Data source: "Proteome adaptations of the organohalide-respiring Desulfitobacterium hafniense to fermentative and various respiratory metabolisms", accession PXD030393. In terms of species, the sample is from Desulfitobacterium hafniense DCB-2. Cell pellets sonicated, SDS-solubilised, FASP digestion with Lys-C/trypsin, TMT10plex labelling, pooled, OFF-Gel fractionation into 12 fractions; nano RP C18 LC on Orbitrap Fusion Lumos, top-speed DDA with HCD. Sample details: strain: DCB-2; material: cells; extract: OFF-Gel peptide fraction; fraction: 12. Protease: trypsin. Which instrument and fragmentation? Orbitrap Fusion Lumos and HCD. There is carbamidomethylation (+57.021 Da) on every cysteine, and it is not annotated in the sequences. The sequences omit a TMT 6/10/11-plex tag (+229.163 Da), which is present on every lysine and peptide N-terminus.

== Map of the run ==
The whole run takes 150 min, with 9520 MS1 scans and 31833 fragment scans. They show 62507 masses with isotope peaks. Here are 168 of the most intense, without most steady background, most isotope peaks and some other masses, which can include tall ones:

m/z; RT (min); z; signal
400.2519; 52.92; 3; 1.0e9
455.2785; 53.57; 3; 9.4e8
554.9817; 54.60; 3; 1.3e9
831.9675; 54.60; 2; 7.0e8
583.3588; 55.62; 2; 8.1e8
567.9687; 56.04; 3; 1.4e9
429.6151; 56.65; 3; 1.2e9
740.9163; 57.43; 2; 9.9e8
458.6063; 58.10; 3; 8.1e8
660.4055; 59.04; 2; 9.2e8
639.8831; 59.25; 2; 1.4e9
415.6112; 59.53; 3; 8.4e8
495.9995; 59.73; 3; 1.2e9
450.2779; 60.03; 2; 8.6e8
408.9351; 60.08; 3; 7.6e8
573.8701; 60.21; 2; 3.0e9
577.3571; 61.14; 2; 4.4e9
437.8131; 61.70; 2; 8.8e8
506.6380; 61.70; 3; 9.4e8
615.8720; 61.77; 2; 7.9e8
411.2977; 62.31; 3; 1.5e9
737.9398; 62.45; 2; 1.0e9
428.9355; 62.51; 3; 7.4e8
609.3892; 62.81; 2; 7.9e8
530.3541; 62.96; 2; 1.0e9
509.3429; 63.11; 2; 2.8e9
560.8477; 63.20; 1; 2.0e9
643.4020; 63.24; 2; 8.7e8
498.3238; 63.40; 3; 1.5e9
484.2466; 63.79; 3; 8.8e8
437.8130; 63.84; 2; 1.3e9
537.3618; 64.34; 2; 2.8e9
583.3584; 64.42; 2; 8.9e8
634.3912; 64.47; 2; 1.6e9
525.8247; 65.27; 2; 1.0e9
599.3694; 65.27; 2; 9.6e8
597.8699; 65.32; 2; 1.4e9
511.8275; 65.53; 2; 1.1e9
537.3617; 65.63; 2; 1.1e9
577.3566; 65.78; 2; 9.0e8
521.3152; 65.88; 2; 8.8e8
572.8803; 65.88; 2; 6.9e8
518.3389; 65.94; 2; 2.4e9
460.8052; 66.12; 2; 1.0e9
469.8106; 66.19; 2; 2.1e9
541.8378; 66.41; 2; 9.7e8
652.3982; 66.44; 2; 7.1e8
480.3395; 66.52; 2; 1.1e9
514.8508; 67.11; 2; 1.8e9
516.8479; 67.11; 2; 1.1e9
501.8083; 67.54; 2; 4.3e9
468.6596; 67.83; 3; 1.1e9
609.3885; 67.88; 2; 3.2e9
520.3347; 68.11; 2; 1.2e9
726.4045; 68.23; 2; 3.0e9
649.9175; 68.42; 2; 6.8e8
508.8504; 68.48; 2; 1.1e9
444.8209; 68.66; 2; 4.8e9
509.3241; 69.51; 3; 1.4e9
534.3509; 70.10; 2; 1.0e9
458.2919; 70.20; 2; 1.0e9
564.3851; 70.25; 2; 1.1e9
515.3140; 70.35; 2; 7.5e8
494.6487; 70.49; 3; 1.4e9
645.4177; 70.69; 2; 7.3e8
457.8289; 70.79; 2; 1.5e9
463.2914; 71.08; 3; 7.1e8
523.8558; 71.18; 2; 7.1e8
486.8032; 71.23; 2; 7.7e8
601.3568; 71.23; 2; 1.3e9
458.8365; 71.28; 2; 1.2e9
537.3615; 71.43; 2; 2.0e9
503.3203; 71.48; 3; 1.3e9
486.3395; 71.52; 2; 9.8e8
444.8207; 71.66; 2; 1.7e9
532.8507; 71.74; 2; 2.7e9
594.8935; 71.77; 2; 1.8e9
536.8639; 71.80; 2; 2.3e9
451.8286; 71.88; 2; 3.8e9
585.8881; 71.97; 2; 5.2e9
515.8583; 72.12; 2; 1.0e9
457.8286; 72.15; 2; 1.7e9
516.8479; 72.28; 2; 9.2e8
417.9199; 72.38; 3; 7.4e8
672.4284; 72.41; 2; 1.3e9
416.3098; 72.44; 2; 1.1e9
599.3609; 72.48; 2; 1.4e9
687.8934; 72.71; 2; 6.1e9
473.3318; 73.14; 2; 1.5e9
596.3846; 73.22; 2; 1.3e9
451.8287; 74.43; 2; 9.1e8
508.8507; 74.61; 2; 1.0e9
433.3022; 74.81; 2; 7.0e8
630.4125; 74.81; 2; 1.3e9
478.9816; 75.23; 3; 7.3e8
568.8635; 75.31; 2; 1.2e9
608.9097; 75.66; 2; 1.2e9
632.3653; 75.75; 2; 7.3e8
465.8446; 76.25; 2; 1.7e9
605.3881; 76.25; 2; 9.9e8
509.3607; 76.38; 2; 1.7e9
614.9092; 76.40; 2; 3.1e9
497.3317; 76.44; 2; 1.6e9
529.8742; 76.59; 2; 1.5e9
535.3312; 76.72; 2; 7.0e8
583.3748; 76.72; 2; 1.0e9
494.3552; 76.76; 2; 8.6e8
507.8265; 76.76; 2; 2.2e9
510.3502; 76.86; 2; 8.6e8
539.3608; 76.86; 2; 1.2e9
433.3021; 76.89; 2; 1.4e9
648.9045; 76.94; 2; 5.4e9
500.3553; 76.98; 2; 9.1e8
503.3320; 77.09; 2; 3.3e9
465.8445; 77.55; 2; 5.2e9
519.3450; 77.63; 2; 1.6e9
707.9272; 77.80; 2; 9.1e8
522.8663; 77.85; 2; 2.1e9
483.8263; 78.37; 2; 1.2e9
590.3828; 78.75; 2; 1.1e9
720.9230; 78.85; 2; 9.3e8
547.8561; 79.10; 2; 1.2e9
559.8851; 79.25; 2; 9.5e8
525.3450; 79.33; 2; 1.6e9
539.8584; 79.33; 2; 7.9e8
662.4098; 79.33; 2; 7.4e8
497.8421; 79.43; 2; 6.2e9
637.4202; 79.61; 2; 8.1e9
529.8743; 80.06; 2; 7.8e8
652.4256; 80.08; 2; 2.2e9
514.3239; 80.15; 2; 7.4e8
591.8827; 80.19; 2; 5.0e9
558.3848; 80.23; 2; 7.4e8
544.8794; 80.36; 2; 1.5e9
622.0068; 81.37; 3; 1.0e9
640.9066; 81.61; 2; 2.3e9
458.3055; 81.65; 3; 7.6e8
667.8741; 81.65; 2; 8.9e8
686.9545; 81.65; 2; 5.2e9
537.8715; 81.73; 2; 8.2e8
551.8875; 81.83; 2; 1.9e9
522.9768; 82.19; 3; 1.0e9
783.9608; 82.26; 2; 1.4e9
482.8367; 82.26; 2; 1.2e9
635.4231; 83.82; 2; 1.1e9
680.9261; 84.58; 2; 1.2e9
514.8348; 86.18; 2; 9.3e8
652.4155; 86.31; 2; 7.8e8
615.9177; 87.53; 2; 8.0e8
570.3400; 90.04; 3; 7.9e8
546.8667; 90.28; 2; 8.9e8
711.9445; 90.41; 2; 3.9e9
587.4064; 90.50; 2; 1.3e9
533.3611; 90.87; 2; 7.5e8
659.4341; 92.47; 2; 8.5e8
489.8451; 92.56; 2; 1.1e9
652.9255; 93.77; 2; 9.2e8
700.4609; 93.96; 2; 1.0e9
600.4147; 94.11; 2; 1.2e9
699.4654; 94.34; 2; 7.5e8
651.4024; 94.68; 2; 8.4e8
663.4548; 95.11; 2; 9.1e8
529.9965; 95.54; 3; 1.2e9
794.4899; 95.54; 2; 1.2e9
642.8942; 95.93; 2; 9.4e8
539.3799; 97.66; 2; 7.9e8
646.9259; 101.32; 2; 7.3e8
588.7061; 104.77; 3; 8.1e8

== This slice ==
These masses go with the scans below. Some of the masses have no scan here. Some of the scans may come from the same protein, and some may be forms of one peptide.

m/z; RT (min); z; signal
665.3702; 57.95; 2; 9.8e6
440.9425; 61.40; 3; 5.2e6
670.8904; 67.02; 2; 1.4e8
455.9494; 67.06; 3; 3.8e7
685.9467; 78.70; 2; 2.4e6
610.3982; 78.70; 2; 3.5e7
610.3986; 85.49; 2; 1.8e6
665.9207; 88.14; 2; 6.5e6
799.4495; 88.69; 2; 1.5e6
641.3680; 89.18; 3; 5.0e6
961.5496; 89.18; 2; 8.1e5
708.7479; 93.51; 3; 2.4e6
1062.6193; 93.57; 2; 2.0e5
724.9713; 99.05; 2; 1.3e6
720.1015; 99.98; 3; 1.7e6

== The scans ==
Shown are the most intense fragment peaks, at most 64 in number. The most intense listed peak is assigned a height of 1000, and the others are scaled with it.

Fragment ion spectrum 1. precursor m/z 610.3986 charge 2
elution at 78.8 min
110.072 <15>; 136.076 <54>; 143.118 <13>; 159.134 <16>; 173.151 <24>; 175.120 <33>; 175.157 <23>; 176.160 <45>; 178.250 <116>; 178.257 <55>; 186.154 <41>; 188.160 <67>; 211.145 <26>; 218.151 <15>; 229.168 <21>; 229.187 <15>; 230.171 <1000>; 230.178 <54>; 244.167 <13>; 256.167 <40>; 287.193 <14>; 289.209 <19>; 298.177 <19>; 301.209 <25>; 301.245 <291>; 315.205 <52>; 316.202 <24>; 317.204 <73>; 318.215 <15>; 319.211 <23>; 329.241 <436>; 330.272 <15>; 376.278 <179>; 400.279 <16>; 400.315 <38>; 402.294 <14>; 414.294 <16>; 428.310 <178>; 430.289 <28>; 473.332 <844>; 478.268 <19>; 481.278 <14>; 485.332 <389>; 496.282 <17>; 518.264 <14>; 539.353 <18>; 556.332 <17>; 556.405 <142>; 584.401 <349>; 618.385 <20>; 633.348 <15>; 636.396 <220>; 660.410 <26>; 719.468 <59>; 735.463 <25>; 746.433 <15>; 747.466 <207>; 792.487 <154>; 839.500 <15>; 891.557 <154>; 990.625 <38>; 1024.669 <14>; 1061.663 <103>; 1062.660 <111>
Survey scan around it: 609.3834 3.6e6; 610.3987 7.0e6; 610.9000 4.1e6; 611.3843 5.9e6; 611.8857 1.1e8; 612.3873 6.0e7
Proposed sequence: VVGVYPK
Reliability: 85%
Other candidates: none found
Matched peaks:
ion	m/z
Y immonium	136.076
whole tag	230.171
internal-VGV	256.167
a1	301.245
b1	329.241
y1	376.278
a2	400.315
b2	428.310
y2	473.332
b3	485.332
a4	556.405
b4	584.401
y3-H2O	618.385
y3	636.396
a5	719.468
y4	735.463
b5	747.466
y5	792.487
y6	891.557

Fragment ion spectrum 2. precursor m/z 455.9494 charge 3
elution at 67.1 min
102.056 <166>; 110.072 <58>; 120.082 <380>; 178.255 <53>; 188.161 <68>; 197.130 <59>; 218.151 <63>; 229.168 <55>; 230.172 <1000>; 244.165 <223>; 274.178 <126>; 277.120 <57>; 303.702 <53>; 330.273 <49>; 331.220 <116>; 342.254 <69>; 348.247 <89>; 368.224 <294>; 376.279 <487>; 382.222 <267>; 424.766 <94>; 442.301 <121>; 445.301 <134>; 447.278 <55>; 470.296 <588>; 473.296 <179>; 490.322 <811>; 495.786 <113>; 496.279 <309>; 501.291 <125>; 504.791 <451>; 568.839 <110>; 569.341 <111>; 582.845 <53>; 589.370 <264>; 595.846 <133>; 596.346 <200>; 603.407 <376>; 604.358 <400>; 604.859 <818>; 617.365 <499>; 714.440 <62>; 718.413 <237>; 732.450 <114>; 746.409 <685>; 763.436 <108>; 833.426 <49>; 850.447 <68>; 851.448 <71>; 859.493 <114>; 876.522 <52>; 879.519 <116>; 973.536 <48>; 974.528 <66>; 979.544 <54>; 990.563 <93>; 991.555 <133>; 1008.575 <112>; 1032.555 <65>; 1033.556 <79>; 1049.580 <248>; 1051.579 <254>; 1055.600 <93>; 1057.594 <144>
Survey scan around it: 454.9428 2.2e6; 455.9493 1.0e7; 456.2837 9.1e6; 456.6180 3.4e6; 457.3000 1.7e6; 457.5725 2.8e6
Proposed sequence: TRFELNK
Reliability: 99%
Other candidates: none found
Source protein: DNA gyrase subunit A (gyrA, B8FXX1)
Matched peaks:
ion	m/z
E immonium	102.056
F immonium	120.082
whole tag	230.172
b2 2+	244.165
internal-FE	277.120
b1	331.220
y1	376.279
b4 2+	382.222
b2-NH3	470.296
y2-NH3	473.296
y2	490.322
b6 2+	495.786
y3	603.407
b3-NH3	617.365
y4-H2O	714.440
y4	732.450
b4-NH3	746.409
b4	763.436
b5-NH3	859.493
b5	876.522
y5	879.519
b6-NH3	973.536
b6	990.563

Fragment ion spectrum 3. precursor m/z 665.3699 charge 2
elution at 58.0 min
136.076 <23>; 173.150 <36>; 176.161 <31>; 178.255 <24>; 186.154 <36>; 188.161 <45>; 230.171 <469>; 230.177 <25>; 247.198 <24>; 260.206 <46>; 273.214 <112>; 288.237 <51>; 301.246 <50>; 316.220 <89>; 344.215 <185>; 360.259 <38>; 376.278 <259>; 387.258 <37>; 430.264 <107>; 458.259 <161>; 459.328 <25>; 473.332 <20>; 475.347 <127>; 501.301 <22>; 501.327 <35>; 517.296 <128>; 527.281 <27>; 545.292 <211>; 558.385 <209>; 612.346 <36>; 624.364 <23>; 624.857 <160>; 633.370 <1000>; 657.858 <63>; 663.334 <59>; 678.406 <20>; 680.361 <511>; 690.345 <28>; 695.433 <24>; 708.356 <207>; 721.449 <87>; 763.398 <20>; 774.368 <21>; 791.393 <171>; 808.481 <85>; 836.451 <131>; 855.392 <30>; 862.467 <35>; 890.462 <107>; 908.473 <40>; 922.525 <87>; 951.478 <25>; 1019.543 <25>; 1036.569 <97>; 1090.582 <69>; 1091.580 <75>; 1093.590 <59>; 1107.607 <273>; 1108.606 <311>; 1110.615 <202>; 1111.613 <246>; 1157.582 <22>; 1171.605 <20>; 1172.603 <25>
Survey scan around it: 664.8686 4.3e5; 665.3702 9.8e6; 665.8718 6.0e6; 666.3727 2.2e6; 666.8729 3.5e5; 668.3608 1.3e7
Proposed sequence: NNSYM(ox)VK
Reliability: 99%
Other candidates: none found
Source protein: Probable cell division protein WhiA (whiA, B8FXW4)
Matched peaks:
ion	m/z
Y immonium	136.076
whole tag	230.171
a1	316.220
b1	344.215
y1	376.278
a2	430.264
b2	458.259
y2	475.347
a3	517.296
b3-H2O	527.281
b3	545.292
y3-CH4SO	558.385
precursor-CH4SO 2+	633.370
a4	680.361
b4-H2O	690.345
b4	708.356
y4-CH4SO	721.449
b5-CH4SO	791.393
y5-CH4SO	808.481
b5	855.392
b6-CH4SO	890.462
y6-CH4SO	922.525

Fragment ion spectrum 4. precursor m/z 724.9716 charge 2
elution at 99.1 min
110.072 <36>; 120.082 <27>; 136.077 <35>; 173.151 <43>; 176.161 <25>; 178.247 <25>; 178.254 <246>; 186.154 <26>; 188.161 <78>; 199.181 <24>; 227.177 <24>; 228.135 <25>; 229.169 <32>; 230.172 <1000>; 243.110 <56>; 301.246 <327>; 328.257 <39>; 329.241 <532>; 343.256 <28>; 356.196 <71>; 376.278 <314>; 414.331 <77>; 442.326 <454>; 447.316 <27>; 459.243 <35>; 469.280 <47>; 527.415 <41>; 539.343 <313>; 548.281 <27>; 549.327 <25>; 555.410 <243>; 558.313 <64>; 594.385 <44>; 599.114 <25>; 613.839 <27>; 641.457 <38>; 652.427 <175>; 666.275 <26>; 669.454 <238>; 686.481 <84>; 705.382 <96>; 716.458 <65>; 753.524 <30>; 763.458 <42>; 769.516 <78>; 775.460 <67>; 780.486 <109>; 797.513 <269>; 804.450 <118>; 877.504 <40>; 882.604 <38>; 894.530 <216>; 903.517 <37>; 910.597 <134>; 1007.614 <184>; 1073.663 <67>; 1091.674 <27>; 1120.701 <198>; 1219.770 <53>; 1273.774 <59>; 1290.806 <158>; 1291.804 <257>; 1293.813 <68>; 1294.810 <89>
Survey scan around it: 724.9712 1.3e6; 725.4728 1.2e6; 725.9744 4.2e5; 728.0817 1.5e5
Proposed sequence: VLLNQLYK
Reliability: 99%
Other candidates: none found
Source protein: DNA gyrase subunit A (gyrA, B8FXX1)
Matched peaks:
ion	m/z
Y immonium	136.077
internal-LL-CO	199.181
internal-LL	227.177
internal-LN	228.135
whole tag	230.172
internal-NQ	243.110
a1	301.246
b1	329.241
internal-LNQ	356.196
y1	376.278
a2	414.331
b2	442.326
internal-LLNQ	469.280
a3	527.415
y2	539.343
b3	555.410
a4	641.457
y3	652.427
b4	669.454
precursor-NH3 2+	716.458
y4-NH3	763.458
a5	769.516
y4	780.486
b5	797.513
y5-NH3	877.504
a6	882.604
y5	894.530
b6	910.597
y6	1007.614
b7	1073.663
y7	1120.701

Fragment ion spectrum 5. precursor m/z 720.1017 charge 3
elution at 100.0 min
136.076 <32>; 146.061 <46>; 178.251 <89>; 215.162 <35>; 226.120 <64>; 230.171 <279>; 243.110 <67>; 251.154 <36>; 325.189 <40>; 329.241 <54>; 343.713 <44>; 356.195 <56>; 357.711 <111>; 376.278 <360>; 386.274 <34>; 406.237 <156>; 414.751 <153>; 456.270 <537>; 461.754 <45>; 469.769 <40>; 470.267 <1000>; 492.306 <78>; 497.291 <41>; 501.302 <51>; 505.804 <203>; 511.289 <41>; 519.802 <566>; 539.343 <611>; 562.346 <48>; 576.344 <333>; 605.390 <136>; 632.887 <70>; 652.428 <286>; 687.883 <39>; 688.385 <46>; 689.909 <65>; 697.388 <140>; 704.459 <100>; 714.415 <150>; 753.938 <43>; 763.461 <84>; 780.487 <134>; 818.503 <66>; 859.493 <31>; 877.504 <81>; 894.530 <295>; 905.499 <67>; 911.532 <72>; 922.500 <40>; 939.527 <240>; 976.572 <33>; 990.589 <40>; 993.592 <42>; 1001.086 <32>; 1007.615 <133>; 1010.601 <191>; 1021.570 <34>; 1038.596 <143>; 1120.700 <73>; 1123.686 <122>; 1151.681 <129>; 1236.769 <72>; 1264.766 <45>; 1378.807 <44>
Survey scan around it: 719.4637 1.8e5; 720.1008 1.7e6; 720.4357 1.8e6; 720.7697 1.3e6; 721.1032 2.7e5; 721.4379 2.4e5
Against scan 4, this peptide measures about 709.35 Da heavier. The peaks in common include that scan's y1, y2, y3, y4, y5, y6 and y7. Moved by the same mass: that scan's b1 to 1038.596 (b7 here), b2 to 1151.681 (b8 here), b3 to 1264.766 (b9 here), b4 to 1378.807 (b10 here).
Proposed sequence: RDVNPQVLLNQLYK
Reliability: 99%
Other candidates: none found
Source protein: DNA gyrase subunit A (gyrA, B8FXX1)
Matched peaks:
ion	m/z
Y immonium	136.076
internal-PQ	226.120
whole tag	230.171
internal-NQ	243.110
b2 2+	251.154
internal-PQV	325.189
internal-LNQ	356.195
b4 2+	357.711
y1	376.278
b1	386.274
b5 2+	406.237
b6-NH3 2+	461.754
b6 2+	470.267
b2	501.302
b7-NH3 2+	511.289
b7 2+	519.802
y2	539.343
b8 2+	576.344
b9 2+	632.887
y3	652.428
b10 2+	689.909
b4-NH3	697.388
b4	714.415
b11 2+	753.938
y4-NH3	763.461
y4	780.487
y5-NH3	877.504
y5	894.530
a6	911.532
b6-NH3	922.500
b6	939.527
y6-NH3	990.589
y6	1007.615
a7	1010.601
b7-NH3	1021.570
b7	1038.596
y7	1120.700
a8	1123.686
b8	1151.681
a9	1236.769
b9	1264.766
b10	1378.807

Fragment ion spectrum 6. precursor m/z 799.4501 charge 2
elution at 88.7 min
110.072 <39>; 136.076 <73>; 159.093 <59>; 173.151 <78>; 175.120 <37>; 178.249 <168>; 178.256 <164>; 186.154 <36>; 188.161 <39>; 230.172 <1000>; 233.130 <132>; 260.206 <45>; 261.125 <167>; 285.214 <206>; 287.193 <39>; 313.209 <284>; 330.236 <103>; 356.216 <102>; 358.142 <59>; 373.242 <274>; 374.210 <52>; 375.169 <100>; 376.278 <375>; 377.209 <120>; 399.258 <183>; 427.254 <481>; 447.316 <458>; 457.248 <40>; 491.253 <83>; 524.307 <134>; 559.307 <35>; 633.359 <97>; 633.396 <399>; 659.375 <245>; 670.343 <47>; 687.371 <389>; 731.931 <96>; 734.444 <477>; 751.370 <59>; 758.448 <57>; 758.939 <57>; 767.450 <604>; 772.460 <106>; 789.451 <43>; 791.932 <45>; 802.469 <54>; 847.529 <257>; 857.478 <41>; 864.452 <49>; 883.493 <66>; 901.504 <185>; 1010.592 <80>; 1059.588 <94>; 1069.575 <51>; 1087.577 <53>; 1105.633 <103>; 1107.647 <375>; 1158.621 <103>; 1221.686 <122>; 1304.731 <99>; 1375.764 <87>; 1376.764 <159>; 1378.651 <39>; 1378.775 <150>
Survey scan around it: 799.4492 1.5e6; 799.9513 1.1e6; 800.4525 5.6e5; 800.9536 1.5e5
Proposed sequence: M(ox)NPYITWAK
Reliability: 99%
Other candidates: none found
Source protein: Uncharacterized protein (Dhaf_2184, B8FSK7)
Matched peaks:
ion	m/z
Y immonium	136.076
W immonium	159.093
whole tag	230.172
internal-PYI	374.210
internal-NPY	375.169
y1	376.278
b1	377.209
b2-CH4SO	427.254
y2	447.316
b2	491.253
b3-CH4SO	524.307
y3	633.396
b4-CH4SO	687.371
y4	734.444
b4	751.370
precursor-CH4SO 2+	767.450
y5	847.529
b5	864.452
b6-CH4SO	901.504
y6	1010.592
b7-CH4SO	1087.577
y7	1107.647
b8-CH4SO	1158.621
y8	1221.686

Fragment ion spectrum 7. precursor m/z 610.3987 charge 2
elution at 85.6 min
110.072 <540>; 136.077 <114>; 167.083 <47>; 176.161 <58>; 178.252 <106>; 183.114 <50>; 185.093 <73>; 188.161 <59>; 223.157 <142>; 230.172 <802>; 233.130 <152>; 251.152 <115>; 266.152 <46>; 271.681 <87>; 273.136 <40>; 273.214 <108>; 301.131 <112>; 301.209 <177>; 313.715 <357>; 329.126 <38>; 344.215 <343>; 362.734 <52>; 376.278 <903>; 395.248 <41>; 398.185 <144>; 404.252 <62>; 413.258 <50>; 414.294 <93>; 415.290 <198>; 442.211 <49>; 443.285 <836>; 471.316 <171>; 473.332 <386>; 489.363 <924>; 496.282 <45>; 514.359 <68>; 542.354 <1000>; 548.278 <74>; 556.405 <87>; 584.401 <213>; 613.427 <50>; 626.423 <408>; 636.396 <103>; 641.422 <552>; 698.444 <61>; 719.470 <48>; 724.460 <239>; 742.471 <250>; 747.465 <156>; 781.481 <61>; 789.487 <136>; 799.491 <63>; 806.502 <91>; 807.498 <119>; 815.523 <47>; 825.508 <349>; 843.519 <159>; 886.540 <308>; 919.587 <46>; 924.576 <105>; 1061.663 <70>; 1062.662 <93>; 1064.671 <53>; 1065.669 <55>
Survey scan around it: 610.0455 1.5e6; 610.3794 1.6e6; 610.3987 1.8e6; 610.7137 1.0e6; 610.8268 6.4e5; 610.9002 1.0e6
Proposed sequence: ALGLYPK
Reliability: 99%
Other candidates: none found
Source protein: Dihydroorotase, multifunctional complex type (Dhaf_1798, B8FQF4)
Matched peaks:
ion	m/z
Y immonium	136.077
whole tag	230.172
a1	273.214
b1	301.209
y1	376.278
b2	414.294
b3	471.316
y2	473.332
a4	556.405
b4	584.401
y3	636.396
a5	719.470
b5	747.465
y5	806.502
y6	919.587

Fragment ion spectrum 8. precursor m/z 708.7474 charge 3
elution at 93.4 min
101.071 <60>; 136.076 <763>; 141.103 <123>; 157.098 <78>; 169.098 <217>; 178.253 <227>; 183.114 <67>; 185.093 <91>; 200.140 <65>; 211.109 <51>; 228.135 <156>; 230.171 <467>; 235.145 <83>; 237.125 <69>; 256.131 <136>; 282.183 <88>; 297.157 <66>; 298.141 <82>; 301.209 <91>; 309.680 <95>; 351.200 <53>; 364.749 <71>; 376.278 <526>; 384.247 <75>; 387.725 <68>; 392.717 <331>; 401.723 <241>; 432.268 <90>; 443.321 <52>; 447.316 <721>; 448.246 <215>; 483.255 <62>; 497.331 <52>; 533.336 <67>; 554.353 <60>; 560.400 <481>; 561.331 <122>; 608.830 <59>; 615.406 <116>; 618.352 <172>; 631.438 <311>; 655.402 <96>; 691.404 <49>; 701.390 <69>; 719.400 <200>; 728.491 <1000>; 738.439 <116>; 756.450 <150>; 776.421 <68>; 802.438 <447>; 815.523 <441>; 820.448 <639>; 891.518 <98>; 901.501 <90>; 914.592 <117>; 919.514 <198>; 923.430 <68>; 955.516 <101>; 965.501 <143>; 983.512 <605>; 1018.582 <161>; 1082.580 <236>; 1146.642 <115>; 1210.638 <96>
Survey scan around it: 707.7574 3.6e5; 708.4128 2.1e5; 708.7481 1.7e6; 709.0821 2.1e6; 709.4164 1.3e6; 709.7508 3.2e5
Proposed sequence: AM(ox)IGTTYVQVSPALAK
Reliability: 99%
Other candidates: none found
Source protein: tRNA 2-selenouridine synthase (Dhaf_3130, B8G092)
Matched peaks:
ion	m/z
Q immonium	101.071
Y immonium	136.076
internal-PA-CO	141.103
internal-SP-CO	157.098
internal-PA	169.098
internal-SP	185.093
internal-VQ-CO	200.140
internal-VQ	228.135
whole tag	230.171
internal-SPA	256.131
internal-PAL	282.183
b1	301.209
y5 2+	364.749
y1	376.278
b2-CH4SO	384.247
y2	447.316
b2	448.246
b3-CH4SO	497.331
a3	533.336
b4-CH4SO	554.353
y3	560.400
b3	561.331
b4	618.352
y4	631.438
b5-CH4SO	655.402
a5	691.404
b5-H2O	701.390
b5	719.400
y5	728.491
b6-CH4SO	756.450
b6-H2O	802.438
y6	815.523
b6	820.448
y7	914.592
b7-CH4SO	919.514
a7	955.516
b7-H2O	965.501
b7	983.512
b8-CH4SO	1018.582
b8	1082.580
b9-CH4SO	1146.642
b9	1210.638

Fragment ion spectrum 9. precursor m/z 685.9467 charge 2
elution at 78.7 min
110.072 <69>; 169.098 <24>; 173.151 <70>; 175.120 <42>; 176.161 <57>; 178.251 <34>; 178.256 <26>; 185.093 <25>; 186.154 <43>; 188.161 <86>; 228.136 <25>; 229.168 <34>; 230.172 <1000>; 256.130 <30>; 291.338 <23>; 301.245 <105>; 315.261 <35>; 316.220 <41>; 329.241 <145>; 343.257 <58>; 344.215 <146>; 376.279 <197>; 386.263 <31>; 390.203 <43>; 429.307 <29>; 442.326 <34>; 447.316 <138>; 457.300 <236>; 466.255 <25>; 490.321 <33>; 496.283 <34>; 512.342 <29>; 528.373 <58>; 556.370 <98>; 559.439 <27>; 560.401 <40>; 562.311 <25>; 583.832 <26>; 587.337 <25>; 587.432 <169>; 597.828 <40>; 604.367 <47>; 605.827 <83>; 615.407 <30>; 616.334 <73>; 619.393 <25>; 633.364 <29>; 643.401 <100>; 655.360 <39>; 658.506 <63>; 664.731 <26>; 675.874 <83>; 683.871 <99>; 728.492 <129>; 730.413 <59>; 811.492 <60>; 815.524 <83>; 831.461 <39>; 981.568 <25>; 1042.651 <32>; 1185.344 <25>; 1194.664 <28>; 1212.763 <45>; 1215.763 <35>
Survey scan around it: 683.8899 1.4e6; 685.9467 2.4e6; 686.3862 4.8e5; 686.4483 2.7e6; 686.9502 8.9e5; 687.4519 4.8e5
Against scan 8, the neutral mass is about 753.34 Da lighter. Shared peaks include scan 8's y1, y2, y3, y5 and y6. Moved by the same mass: scan 8's b8 to 329.241 (b1 here), b9 to 457.300 (b2 here).
Proposed sequence: VQVSPALAK
Reliability: 99%
Other candidates: none found
Source protein: tRNA 2-selenouridine synthase (Dhaf_3130, B8G092)
Matched peaks:
ion	m/z
whole tag	230.172
internal-SPA	256.130
a1	301.245
y4 2+	316.220
b1	329.241
y1	376.279
a2	429.307
y2	447.316
b2	457.300
a3	528.373
b3	556.370
y3	560.401
a4	615.407
b4	643.401
y5	728.492
b6	811.492
y6	815.524
y8	1042.651

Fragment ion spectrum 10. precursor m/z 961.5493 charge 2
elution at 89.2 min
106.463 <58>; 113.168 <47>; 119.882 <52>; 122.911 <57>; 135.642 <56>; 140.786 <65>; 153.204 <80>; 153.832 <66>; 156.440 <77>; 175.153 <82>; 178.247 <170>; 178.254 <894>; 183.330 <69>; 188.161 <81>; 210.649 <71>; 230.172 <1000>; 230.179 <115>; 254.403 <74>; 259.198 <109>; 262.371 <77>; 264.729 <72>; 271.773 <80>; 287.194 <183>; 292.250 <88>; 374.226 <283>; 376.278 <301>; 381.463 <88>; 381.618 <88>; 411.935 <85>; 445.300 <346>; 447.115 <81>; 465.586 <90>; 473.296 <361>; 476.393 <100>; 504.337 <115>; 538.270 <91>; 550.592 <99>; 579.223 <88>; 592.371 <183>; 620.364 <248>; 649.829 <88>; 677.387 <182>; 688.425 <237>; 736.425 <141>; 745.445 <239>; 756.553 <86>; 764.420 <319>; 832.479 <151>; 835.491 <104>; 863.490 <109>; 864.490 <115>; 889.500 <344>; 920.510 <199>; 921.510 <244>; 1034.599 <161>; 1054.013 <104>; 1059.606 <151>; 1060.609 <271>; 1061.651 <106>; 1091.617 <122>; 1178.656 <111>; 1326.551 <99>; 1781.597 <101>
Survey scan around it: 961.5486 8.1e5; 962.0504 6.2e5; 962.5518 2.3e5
Proposed sequence: GSVFGSVGLGSGPSQK
Reliability: 99%
Other candidates: none found
Source protein: tRNA 2-selenouridine synthase (Dhaf_3130, B8G092)
Matched peaks:
ion	m/z
whole tag	230.172
a1	259.198
b1	287.194
b2	374.226
y1	376.278
a3	445.300
b3	473.296
y2	504.337
a4	592.371
b4	620.364
b5	677.387
y4	688.425
a6	736.425
y5	745.445
b6	764.420
y6	832.479
a7	835.491
b7	863.490
b7 iso1	864.490
y7	889.500
b8	920.510
y9	1059.606

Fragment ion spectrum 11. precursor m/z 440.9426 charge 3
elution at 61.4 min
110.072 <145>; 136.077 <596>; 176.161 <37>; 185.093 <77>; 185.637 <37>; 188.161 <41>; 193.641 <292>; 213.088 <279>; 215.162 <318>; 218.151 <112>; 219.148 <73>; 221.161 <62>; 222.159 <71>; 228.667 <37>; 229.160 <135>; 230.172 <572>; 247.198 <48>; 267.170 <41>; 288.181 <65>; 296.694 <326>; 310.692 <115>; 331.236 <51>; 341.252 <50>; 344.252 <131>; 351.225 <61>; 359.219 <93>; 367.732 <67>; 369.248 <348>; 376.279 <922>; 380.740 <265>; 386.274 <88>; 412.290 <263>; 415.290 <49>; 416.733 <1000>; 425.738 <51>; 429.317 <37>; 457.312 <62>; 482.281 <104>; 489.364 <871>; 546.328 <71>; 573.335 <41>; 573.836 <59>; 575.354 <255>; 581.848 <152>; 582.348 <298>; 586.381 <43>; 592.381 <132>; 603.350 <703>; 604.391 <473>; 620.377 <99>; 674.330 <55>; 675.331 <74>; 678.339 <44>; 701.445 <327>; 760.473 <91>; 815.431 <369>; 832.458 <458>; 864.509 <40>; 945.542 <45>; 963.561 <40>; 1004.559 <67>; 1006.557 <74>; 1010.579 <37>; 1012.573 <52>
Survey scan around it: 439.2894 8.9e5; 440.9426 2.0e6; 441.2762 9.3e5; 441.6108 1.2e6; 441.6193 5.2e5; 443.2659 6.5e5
Proposed sequence: RAYPDIK
Reliability: 99%
Other candidates: none found
Source protein: Alanine racemase (Dhaf_1342, B8G280)
Matched peaks:
ion	m/z
Y immonium	136.077
internal-PD-CO	185.093
b1 2+	193.641
internal-PD	213.088
b2 2+	229.160
whole tag	230.172
b3 2+	310.692
y4 2+	351.225
b4 2+	359.219
y1	376.279
b1	386.274
b5 2+	416.733
a2	429.317
b2	457.312
y2	489.364
y3-H2O	586.381
a3	592.381
b3-NH3	603.350
y3	604.391
b3	620.377
y4	701.445
b5-NH3	815.431
b5	832.458
y5	864.509
b6	945.542

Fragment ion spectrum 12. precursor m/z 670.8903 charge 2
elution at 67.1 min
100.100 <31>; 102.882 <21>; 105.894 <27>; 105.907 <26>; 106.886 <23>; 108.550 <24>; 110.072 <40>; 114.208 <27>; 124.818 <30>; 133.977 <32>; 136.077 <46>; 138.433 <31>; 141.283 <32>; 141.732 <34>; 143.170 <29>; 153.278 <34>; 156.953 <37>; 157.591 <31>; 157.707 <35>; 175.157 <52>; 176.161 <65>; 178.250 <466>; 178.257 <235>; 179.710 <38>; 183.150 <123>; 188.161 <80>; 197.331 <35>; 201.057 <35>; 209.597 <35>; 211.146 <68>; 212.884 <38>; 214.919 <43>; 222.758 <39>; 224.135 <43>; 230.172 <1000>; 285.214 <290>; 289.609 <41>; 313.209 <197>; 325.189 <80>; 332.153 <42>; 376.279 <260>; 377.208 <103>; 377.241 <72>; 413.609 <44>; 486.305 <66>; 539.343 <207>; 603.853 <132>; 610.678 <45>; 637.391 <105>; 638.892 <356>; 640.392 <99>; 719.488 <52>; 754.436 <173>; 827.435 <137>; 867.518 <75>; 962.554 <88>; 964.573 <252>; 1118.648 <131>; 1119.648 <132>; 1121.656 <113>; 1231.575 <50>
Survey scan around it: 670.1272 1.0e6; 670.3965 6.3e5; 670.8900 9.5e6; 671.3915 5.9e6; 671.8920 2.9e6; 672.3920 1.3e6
Proposed sequence: M(ox)PLNTYK
Reliability: 95%
Other candidates: none found
Source protein: DNA gyrase subunit A (gyrA, B8FXX1)
Matched peaks:
ion	m/z
Y immonium	136.077
whole tag	230.172
y1	376.279
b1	377.208
y2	539.343
b4-CH4SO	637.391
precursor-CH4SO 2+	638.892
y3	640.392
y4	754.436
y5	867.518
y6	964.573

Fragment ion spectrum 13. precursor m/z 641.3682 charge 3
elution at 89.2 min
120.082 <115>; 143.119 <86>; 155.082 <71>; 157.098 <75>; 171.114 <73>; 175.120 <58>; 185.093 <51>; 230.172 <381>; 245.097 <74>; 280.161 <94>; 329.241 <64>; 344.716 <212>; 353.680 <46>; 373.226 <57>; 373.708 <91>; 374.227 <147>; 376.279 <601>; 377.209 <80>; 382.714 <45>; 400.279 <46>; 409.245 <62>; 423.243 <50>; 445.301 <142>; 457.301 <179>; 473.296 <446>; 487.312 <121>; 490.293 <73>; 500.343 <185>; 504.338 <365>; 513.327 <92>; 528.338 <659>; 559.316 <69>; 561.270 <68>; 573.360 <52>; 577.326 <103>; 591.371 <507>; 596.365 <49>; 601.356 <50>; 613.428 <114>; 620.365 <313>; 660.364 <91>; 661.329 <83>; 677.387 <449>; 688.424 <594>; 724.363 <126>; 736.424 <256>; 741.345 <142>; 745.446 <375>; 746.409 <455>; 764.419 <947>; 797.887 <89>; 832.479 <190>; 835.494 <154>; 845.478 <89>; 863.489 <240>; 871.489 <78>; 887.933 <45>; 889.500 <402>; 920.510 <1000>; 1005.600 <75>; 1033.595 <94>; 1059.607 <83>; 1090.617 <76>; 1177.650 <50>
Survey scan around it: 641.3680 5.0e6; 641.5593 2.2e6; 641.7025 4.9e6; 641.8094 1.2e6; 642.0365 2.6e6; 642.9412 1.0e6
The same neutral mass as scan 10, in a different charge state and at about the same time. Recurring here: scan 10's b8, y1, y2, y4, y5, y6, y7 and y9.
Proposed sequence: GSVFGSVGLGSGPSQK
Reliability: 99%
Other candidates: none found
Source protein: tRNA 2-selenouridine synthase (Dhaf_3130, B8G092)
Matched peaks:
ion	m/z
F immonium	120.082
internal-GL-CO	143.119
internal-GP	155.082
internal-VG	157.098
internal-GL	171.114
internal-PS	185.093
whole tag	230.172
y4 2+	344.716
y5 2+	373.226
b2	374.227
y1	376.279
a3	445.301
b3	473.296
y2-NH3	487.312
y2	504.338
y3-H2O	573.360
y3	591.371
b4	620.365
b5	677.387
y4	688.424
a6	736.424
y5	745.446
b6-H2O	746.409
b6	764.419
y6	832.479
a7	835.494
b7-H2O	845.478
b7	863.489
y7-H2O	871.489
y7	889.500
b8	920.510
a9	1005.600
b9	1033.595
y9	1059.607
b10	1090.617
b11	1177.650

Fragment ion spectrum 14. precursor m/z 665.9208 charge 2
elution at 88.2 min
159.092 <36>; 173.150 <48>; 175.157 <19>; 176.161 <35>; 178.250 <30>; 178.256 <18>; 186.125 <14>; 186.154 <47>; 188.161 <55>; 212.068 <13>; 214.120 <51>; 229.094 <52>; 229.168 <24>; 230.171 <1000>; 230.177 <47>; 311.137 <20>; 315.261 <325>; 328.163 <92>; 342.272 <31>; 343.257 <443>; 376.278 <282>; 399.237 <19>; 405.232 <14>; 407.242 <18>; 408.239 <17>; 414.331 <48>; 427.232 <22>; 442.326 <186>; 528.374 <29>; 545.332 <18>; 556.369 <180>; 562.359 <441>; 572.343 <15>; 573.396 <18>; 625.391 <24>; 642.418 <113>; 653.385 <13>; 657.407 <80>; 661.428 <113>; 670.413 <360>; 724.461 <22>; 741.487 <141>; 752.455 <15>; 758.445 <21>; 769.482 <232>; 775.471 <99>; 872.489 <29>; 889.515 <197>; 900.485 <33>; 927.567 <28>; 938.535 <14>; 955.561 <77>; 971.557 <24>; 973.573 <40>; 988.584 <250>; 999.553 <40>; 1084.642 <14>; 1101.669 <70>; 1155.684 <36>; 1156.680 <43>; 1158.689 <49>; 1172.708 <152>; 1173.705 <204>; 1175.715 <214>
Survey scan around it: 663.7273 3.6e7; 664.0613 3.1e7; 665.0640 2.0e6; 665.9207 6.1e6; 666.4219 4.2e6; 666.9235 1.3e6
Proposed sequence: IVNNVWK
Reliability: 99%
Other candidates: none found
Source protein: Uncharacterized protein (Dhaf_2184, B8FSK7)
Matched peaks:
ion	m/z
W immonium	159.092
internal-VN-CO	186.125
internal-VN	214.120
internal-NN	229.094
whole tag	230.171
a1	315.261
internal-VNN	328.163
b1	343.257
y1	376.278
a2	414.331
internal-VNNV	427.232
b2	442.326
a3	528.374
y2-NH3	545.332
b3	556.369
y2	562.359
a4	642.418
b4-NH3	653.385
precursor-NH3 2+	657.407
y3	661.428
b4	670.413
a5	741.487
b5-NH3	752.455
y4-NH3	758.445
b5	769.482
y4	775.471
y5-NH3	872.489
y5	889.515
a6	927.567
b6-NH3	938.535
b6	955.561
y6-NH3	971.557
y6	988.584

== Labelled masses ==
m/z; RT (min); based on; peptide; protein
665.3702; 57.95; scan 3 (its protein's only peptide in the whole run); NNSYM(ox)VK; whiA (rests on one peptide)
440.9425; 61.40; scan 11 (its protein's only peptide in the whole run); RAYPDIK; Alanine racemase (B8G280) (rests on one peptide)
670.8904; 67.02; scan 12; M(ox)PLNTYK; gyrA
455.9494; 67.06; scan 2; TRFELNK; gyrA
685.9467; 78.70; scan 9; VQVSPALAK; tRNA 2-selenouridine synthase (B8G092)
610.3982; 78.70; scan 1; VVGVYPK; -
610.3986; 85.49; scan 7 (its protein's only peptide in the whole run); ALGLYPK; Dihydroorotase, multifunctional complex type (B8FQF4) (rests on one peptide)
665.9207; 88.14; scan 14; IVNNVWK; Uncharacterized protein (B8FSK7)
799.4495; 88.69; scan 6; M(ox)NPYITWAK; Uncharacterized protein (B8FSK7)
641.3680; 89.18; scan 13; GSVFGSVGLGSGPSQK; tRNA 2-selenouridine synthase (B8G092)
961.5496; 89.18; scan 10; GSVFGSVGLGSGPSQK; tRNA 2-selenouridine synthase (B8G092)
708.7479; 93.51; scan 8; AM(ox)IGTTYVQVSPALAK; tRNA 2-selenouridine synthase (B8G092)
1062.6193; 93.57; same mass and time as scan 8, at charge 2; AM(ox)IGTTYVQVSPALAK; tRNA 2-selenouridine synthase (B8G092)
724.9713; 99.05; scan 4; VLLNQLYK; gyrA
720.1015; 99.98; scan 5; RDVNPQVLLNQLYK; gyrA

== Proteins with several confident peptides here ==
- Scans 2, 4, 5 and 12: 4 peptides of DNA gyrase subunit A (gyrA, B8FXX1). These scans cover residues 311-324, 368-374 and 520-526 of its 828 residues.
- Scans 6 and 14: 2 peptides of Uncharacterized protein (Dhaf_2184, B8FSK7). These scans cover residues 455-461 and 618-626 of its 709 residues.
- Scans 8, 9, 10 and 13: 3 peptides of tRNA 2-selenouridine synthase (Dhaf_3130, B8G092). These scans cover residues 47-62 and 176-191 of its 358 residues.